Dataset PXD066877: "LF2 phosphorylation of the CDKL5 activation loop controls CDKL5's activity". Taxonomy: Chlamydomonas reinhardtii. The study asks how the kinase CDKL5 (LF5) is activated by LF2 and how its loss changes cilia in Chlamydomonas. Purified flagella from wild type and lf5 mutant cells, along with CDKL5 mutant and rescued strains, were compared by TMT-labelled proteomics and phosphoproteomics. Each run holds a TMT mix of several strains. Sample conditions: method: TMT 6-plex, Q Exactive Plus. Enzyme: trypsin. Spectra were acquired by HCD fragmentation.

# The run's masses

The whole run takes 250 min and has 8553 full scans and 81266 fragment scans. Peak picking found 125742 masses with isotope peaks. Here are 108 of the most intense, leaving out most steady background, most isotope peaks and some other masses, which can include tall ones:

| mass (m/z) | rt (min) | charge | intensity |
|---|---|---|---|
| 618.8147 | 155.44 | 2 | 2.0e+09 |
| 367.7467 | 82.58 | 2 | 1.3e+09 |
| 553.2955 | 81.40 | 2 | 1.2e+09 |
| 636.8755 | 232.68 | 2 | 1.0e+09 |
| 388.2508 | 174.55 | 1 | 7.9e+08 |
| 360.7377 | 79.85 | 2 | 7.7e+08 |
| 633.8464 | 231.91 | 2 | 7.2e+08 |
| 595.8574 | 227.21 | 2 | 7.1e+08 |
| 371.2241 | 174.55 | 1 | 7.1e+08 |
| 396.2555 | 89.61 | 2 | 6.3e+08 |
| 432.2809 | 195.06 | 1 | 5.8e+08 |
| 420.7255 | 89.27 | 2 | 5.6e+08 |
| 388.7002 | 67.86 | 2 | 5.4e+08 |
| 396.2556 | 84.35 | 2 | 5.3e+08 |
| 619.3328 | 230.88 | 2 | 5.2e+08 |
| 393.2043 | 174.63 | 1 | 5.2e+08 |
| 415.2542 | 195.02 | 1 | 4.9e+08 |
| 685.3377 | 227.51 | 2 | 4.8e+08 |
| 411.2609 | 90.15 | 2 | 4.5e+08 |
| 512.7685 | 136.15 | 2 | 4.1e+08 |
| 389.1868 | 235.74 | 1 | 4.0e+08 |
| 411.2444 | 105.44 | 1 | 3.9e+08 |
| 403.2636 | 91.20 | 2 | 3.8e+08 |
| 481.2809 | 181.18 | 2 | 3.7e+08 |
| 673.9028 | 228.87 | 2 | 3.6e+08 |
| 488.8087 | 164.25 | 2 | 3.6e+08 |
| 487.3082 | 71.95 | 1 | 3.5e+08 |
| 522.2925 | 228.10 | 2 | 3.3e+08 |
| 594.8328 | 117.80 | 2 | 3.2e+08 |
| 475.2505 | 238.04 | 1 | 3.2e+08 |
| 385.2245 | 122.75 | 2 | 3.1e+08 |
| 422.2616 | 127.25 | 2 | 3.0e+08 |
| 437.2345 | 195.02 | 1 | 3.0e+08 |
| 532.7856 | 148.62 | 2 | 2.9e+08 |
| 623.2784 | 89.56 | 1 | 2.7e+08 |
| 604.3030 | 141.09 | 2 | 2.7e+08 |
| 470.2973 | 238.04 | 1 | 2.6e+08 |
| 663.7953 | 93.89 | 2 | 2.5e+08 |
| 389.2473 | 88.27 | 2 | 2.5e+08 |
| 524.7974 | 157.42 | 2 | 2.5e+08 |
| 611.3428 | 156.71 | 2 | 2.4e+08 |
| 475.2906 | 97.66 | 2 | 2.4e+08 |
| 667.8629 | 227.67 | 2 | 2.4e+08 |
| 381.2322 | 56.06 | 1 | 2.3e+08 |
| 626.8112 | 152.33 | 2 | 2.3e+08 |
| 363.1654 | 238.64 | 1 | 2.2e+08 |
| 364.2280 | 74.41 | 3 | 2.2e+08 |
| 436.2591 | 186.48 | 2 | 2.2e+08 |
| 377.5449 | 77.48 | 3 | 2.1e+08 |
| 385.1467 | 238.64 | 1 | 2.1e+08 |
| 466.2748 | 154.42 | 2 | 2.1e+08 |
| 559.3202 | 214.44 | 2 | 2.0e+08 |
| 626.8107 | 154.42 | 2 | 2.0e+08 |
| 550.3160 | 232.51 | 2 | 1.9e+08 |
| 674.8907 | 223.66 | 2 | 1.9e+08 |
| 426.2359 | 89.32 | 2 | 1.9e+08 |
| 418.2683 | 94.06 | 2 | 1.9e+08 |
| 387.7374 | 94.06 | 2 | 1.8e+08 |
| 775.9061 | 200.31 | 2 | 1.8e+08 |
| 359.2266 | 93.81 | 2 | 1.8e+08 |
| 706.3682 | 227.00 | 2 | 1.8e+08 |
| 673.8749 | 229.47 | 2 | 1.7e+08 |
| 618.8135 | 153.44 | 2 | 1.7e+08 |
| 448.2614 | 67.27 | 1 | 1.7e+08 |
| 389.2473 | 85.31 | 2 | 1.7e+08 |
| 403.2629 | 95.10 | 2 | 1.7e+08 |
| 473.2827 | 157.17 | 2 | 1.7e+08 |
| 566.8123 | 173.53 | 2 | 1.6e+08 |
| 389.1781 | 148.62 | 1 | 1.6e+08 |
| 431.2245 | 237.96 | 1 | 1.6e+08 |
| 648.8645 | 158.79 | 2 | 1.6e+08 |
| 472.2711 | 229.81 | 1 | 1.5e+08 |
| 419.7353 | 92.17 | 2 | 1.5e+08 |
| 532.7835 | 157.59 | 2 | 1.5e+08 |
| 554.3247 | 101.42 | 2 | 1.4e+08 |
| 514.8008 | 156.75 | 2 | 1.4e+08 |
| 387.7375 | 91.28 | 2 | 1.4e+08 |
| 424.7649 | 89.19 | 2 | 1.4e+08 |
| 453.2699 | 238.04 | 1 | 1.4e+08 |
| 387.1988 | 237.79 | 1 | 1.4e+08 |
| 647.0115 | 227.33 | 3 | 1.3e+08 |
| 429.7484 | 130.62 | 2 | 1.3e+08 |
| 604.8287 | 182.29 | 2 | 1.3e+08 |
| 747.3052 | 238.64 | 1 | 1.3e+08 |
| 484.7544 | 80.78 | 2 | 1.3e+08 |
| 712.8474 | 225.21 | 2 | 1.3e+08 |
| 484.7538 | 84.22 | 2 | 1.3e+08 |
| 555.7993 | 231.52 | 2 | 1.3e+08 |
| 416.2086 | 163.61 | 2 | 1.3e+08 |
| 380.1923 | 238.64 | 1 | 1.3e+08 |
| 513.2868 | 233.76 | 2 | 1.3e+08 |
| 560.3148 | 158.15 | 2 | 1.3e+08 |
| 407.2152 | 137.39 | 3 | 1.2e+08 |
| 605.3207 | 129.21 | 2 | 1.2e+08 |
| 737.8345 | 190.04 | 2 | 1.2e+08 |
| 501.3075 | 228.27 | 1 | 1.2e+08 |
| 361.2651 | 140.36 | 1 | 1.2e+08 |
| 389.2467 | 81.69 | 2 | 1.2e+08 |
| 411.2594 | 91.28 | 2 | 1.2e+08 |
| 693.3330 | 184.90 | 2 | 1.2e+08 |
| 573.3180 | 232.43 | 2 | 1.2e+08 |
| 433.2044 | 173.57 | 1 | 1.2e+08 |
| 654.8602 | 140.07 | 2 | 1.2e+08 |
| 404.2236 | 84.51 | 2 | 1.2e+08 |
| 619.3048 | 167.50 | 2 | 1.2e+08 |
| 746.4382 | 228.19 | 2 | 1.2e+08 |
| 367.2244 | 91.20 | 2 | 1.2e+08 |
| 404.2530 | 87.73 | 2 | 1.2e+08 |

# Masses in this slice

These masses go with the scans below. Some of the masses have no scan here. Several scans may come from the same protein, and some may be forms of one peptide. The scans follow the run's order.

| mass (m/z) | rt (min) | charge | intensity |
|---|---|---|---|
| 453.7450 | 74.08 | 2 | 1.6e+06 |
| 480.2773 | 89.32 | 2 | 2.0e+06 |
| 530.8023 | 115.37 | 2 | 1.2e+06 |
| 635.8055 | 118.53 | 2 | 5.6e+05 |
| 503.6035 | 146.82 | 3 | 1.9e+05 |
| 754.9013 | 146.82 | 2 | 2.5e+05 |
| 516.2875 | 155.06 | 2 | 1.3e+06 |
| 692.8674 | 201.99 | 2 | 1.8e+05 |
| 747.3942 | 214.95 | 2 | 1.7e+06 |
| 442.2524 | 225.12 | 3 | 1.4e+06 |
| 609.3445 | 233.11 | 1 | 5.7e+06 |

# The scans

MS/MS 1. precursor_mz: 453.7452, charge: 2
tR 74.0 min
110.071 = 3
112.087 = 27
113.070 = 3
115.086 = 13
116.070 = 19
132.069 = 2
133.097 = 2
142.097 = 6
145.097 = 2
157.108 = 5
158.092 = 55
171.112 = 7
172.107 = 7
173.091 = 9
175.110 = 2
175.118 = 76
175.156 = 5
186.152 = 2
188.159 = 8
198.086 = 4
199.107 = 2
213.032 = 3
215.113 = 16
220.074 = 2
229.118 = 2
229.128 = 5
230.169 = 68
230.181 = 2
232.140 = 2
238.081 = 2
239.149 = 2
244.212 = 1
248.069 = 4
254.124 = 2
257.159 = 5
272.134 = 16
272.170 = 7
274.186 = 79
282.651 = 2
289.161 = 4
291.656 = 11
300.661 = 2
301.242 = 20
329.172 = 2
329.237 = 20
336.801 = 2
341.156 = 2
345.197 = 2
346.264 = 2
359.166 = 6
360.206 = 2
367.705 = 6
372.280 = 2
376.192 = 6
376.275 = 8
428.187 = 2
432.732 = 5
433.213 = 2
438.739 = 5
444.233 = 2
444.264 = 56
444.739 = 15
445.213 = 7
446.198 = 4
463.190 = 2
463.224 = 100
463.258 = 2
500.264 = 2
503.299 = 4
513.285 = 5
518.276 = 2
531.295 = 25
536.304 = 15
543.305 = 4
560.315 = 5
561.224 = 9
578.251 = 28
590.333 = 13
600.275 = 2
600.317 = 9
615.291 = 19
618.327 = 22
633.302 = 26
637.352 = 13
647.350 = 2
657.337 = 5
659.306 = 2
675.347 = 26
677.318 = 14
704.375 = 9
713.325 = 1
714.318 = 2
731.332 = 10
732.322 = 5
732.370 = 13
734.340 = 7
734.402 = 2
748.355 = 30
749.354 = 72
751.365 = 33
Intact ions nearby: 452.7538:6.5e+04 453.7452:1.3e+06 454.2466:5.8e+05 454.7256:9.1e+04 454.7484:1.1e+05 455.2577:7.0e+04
Marked peaks:
175.118 y1
232.140 y2
289.161 y3
376.192 y4
463.224 y5
578.251 y6
329.237 b1
444.264 b2
531.295 b3
618.327 b4
675.347 b5
732.370 b6
157.108 y1-H2O
158.092 y1-NH3
215.113 y2-NH3
272.134 y3-NH3
359.166 y4-NH3
445.213 y5-H2O
446.198 y5-NH3
561.224 y6-NH3
513.285 b3-H2O
600.317 b4-H2O
657.337 b5-H2O
301.242 a1
503.299 a3
590.333 a4
647.350 a5
704.375 a6
444.739 precursor-H2O++
112.087 immonium R-NH3
230.169 intact tag
Sequence: [+229.1629]-VDSSGGR (almost certain, 99%)
From: Ion transport domain-containing protein (CHLRE_07g334300v5, A0A2K3DK55)

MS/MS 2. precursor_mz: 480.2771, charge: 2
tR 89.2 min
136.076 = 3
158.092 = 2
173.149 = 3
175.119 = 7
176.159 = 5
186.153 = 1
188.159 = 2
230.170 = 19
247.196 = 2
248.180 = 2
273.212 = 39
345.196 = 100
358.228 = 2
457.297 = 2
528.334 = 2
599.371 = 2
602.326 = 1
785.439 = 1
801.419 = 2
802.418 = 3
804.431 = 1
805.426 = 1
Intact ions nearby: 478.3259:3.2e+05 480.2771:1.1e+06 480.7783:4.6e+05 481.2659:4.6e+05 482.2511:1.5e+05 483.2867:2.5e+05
Marked peaks:
175.119 y1
602.326 y6
358.228 b1
457.297 b2
528.334 b3
599.371 b4
785.439 b6
158.092 y1-NH3
230.170 intact tag
Sequence: [+229.1629]-QVAAADR (more likely than not, 75%)
From: Uncharacterized protein (CHLRE_08g359100v5, A0A2K3DGE4), if the peptide is right

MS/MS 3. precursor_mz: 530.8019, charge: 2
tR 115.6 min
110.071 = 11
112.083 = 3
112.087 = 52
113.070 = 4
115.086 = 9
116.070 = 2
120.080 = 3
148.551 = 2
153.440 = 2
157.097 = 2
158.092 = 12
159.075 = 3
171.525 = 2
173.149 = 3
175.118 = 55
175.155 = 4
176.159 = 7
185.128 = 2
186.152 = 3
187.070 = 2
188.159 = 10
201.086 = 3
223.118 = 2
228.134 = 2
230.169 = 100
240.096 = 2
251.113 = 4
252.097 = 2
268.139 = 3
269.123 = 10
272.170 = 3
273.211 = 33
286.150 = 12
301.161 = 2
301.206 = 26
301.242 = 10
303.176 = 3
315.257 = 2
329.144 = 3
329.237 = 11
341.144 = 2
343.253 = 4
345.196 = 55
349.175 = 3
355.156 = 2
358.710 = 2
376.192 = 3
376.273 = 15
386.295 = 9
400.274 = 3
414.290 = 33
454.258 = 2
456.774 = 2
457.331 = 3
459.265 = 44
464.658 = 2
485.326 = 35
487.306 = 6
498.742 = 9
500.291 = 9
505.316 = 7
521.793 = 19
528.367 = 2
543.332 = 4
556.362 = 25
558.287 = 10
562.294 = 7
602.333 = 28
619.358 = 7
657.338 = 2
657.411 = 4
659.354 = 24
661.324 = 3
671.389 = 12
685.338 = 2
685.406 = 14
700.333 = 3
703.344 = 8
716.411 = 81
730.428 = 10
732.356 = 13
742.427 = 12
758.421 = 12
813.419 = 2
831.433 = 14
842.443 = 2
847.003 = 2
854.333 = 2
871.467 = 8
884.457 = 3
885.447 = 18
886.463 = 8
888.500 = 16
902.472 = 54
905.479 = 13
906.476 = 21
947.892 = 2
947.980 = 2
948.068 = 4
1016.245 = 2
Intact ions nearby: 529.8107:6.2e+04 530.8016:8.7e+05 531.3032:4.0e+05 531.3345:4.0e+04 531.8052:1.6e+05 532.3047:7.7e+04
Marked peaks:
175.118 y1
303.176 y2
459.265 y4
661.324 y6
732.356 y7
329.237 b1
400.274 b2
487.306 b3
602.333 b4
659.354 b5
758.421 b6
158.092 y1-NH3
286.150 y2-NH3
301.242 a1
730.428 a6
521.793 precursor-H2O++
112.087 immonium R-NH3
230.169 intact tag
Sequence: [+229.1629]-VASDGVQR (almost certain, 99%)
From: Ion transport domain-containing protein (CHLRE_07g334300v5, A0A2K3DK55)

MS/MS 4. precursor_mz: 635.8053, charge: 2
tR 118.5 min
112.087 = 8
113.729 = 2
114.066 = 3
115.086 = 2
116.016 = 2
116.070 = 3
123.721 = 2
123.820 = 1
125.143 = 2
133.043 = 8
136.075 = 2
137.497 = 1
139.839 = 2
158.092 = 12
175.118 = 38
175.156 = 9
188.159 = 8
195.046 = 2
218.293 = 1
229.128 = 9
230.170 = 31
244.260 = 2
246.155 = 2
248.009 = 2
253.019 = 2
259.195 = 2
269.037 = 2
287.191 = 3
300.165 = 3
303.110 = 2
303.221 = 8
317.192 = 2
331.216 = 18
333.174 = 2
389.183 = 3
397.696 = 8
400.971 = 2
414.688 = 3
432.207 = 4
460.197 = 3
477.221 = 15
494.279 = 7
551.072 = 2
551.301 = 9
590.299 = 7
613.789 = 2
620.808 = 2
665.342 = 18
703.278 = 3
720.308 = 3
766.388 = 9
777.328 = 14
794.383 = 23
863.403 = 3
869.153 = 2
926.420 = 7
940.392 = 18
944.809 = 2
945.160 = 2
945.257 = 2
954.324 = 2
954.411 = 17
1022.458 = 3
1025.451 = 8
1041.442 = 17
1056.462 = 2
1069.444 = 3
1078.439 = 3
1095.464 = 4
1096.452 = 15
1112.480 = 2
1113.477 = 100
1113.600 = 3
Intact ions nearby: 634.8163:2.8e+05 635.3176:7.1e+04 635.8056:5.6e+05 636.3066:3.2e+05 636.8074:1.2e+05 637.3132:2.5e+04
Marked peaks:
175.118 y1
246.155 y2
317.192 y3
477.221 y4
720.308 y6
777.328 y7
940.392 y8
331.216 b1
494.279 b2
551.301 b3
665.342 b4
794.383 b5
954.411 b6
1025.451 b7
158.092 y1-NH3
229.128 y2-NH3
300.165 y3-NH3
460.197 y4-NH3
703.278 y6-NH3
303.221 a1
766.388 a5
926.420 a6
303.110 int C[+57.0215]AA
112.087 immonium R-NH3
133.043 immonium C(cam)
136.075 immonium Y
230.170 intact tag
Sequence: [+229.1629]-TYGNEC[+57.0215]AAR (almost certain, 99%)
From: Kazal-like domain-containing protein (CHLRE_14g632450v5, A0A2K3CYT0)

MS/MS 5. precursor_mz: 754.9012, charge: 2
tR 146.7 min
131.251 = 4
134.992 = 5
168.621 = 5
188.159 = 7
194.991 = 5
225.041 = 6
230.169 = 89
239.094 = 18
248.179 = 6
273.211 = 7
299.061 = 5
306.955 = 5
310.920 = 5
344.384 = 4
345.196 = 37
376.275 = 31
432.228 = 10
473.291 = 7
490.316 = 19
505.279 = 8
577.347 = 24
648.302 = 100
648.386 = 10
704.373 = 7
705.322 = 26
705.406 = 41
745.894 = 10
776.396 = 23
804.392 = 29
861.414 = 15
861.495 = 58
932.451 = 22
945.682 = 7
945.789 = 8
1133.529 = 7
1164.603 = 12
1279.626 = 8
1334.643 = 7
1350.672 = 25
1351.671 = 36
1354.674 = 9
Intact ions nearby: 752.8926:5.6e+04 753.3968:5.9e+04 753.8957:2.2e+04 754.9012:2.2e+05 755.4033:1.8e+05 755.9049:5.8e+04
Marked peaks:
376.275 y1
490.316 y2
577.347 y3
648.386 y4
705.406 y5
861.495 y7
1164.603 y10
345.196 b1
432.228 b2
648.302 b4
705.322 b5
804.392 b6
861.414 b7
932.451 b8
1133.529 b10
473.291 y2-NH3
505.279 a3
776.396 a6
745.894 precursor-H2O++
230.169 intact tag
Sequence: [+229.1629]-DSTDGVGASNK[+229.1629] (almost certain, 99%)
From: Ion transport domain-containing protein (CHLRE_07g334300v5, A0A2K3DK55)

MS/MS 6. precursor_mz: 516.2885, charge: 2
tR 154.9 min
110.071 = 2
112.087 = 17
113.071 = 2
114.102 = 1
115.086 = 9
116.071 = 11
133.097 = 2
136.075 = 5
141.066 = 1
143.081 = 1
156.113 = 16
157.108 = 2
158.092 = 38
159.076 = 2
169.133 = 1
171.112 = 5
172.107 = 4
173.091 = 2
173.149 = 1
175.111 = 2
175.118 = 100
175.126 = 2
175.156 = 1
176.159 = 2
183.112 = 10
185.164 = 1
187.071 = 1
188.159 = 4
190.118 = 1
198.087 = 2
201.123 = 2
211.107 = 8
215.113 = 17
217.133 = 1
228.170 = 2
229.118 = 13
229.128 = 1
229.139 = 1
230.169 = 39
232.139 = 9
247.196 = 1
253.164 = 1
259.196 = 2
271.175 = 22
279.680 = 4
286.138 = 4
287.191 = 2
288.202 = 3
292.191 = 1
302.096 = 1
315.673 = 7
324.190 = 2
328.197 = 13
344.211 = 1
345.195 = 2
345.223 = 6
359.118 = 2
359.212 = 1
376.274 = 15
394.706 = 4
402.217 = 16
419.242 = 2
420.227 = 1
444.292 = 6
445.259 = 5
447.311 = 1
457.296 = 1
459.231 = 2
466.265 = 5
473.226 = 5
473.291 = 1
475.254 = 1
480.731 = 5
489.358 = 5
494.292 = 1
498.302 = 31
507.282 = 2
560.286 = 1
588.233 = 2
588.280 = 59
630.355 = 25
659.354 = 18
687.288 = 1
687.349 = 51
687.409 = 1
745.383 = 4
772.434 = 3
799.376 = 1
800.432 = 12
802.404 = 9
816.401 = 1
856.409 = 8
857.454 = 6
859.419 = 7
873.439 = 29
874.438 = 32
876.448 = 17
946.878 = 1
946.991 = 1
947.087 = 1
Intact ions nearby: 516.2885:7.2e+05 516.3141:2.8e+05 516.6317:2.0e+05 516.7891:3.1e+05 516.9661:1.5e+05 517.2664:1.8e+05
Marked peaks:
175.118 y1
232.139 y2
345.223 y3
444.292 y4
630.355 y6
745.383 y7
287.191 b1
402.217 b2
588.280 b4
687.349 b5
800.432 b6
857.454 b7
157.108 y1-H2O
158.092 y1-NH3
215.113 y2-NH3
328.197 y3-NH3
498.302 y5-NH3
259.196 a1
560.286 a4
659.354 a5
772.434 a6
507.282 precursor-H2O++
159.076 int DA-CO
171.112 int AV
187.071 int DA
286.138 int DAV
302.096 int DDA
112.087 immonium R-NH3
230.169 intact tag
Sequence: [+229.1629]-GDDAVLGR (more likely than not, 75%)
From: UspA domain-containing protein (CHLRE_07g356850v5, A0A2K3DLP2), if the peptide is right

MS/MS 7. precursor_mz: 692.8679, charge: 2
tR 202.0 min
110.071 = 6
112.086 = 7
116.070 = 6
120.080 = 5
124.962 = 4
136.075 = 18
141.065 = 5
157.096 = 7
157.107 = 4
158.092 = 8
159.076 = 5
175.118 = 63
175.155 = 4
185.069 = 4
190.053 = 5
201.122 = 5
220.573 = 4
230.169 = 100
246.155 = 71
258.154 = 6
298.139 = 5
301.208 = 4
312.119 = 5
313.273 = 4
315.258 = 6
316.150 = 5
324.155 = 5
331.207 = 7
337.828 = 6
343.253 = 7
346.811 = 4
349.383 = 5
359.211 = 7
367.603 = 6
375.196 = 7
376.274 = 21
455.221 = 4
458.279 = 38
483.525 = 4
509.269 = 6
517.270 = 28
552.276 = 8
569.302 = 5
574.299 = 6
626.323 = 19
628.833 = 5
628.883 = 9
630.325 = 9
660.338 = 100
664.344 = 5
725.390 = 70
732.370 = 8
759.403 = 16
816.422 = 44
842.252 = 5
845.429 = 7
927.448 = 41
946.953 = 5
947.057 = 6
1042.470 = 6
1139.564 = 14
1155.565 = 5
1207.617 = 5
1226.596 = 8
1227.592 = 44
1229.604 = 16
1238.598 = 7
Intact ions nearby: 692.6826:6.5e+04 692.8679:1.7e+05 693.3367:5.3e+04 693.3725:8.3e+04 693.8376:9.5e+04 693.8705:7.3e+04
Marked peaks:
175.118 y1
246.155 y2
375.196 y3
569.302 y5
626.323 y6
725.390 y7
927.448 y9
1042.470 y10
343.253 b1
458.279 b2
660.338 b4
759.403 b5
816.422 b6
1139.564 b9
157.107 y1-H2O
158.092 y1-NH3
455.221 y4-NH3
552.276 y5-NH3
315.258 a1
157.096 int VG
298.139 int PEA
324.155 int PPE
112.086 immonium R-NH3
230.169 intact tag
Sequence: [+229.1629]-LDSDVGPPEAR (almost certain, 99%)
From: Ion transport domain-containing protein (CHLRE_07g334300v5, A0A2K3DK55)

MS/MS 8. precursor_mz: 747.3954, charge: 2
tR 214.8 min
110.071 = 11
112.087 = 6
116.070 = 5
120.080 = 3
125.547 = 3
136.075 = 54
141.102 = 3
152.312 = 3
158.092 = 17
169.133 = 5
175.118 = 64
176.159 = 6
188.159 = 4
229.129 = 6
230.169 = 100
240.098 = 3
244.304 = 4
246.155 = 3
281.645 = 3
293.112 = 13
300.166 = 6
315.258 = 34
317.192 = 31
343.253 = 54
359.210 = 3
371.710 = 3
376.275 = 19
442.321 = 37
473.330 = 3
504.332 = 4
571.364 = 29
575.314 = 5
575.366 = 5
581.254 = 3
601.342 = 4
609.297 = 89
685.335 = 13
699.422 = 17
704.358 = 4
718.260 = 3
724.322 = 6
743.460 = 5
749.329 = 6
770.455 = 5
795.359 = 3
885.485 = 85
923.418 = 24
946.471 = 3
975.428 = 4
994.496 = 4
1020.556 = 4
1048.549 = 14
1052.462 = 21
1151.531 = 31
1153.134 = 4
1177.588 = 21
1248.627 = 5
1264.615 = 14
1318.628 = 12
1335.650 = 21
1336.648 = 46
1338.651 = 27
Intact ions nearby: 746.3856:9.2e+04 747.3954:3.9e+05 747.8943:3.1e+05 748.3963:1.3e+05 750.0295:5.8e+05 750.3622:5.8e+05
Marked peaks:
175.118 y1
246.155 y2
317.192 y3
609.297 y5
724.322 y6
795.359 y7
923.418 y8
1052.462 y9
1151.531 y10
343.253 b1
442.321 b2
571.364 b3
699.422 b4
770.455 b5
885.485 b6
1048.549 b7
1177.588 b8
1248.627 b9
158.092 y1-NH3
229.129 y2-NH3
300.166 y3-NH3
315.258 a1
1020.556 a7
293.112 int YE
112.087 immonium R-NH3
136.075 immonium Y
230.169 intact tag
Sequence: [+229.1629]-LVEQADYEAAR (almost certain, 99%)
From: Uncharacterized protein (CHLRE_06g308850v5, A0A2K3DRI2)

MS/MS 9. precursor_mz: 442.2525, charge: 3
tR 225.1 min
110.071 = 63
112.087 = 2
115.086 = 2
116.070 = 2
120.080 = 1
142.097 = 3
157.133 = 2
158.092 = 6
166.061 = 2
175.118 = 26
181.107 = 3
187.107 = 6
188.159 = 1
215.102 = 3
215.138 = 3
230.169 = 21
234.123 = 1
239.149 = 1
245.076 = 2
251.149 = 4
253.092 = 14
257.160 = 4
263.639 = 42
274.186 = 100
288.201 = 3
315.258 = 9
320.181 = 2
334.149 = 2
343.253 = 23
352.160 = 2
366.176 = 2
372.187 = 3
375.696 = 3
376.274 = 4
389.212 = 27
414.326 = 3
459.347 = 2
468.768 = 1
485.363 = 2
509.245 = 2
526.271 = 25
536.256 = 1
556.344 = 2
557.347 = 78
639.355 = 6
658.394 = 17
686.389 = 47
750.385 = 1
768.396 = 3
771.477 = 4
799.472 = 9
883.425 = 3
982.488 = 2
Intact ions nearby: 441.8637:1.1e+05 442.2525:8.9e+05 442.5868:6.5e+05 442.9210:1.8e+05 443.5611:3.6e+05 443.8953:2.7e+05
Marked peaks:
175.118 y1
274.186 y2
389.212 y3
526.271 y4
263.639 y4++
639.355 y5
320.181 y5++
768.396 y6
883.425 y7
982.488 y8
343.253 b1
557.347 b3
686.389 b4
799.472 b5
468.768 b6++
158.092 y1-NH3
257.160 y2-NH3
372.187 y3-NH3
509.245 y4-NH3
750.385 y6-H2O
375.696 y6-H2O++
315.258 a1
414.326 a2
658.394 a4
771.477 a5
187.107 int VD-CO
215.102 int VD
245.076 int DE
251.149 int LH
253.092 int HD
352.160 int HDV
366.176 int LHD
110.071 immonium H
112.087 immonium R-NH3
230.169 intact tag
Sequence: [+229.1629]-LVDELHDVR (almost certain, 99%)
From: Ion transport domain-containing protein (CHLRE_07g334300v5, A0A2K3DK55)

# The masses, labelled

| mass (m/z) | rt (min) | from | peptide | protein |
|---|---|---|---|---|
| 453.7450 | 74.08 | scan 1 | [+229.1629]-VDSSGGR | Ion transport domain-containing protein (A0A2K3DK55) |
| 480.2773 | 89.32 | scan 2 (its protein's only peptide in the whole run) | [+229.1629]-QVAAADR (uncertain) | Uncharacterized protein (A0A2K3DGE4), if the peptide is right (rests on one peptide) |
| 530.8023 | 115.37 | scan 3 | [+229.1629]-VASDGVQR | Ion transport domain-containing protein (A0A2K3DK55) |
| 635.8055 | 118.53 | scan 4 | [+229.1629]-TYGNEC[+57.0215]AAR | Kazal-like domain-containing protein (A0A2K3CYT0) |
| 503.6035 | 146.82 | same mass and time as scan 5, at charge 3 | [+229.1629]-DSTDGVGASNK[+229.1629] | Ion transport domain-containing protein (A0A2K3DK55) |
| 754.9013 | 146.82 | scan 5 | [+229.1629]-DSTDGVGASNK[+229.1629] | Ion transport domain-containing protein (A0A2K3DK55) |
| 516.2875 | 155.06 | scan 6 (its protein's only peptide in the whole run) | [+229.1629]-GDDAVLGR (uncertain) | UspA domain-containing protein (A0A2K3DLP2), if the peptide is right (rests on one peptide) |
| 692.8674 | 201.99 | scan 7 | [+229.1629]-LDSDVGPPEAR | Ion transport domain-containing protein (A0A2K3DK55) |
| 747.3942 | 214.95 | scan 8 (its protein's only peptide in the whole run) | [+229.1629]-LVEQADYEAAR | Uncharacterized protein (A0A2K3DRI2) (rests on one peptide) |
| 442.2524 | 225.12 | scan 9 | [+229.1629]-LVDELHDVR | Ion transport domain-containing protein (A0A2K3DK55) |
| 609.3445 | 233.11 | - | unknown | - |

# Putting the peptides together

- Scans 1, 3, 5, 7 and 9: 5 peptides of Ion transport domain-containing protein (CHLRE_07g334300v5, A0A2K3DK55). These scans cover residues 327-337, 547-557, 1057-1064, 2616-2622 and 2652-2660 of its 2799 residues.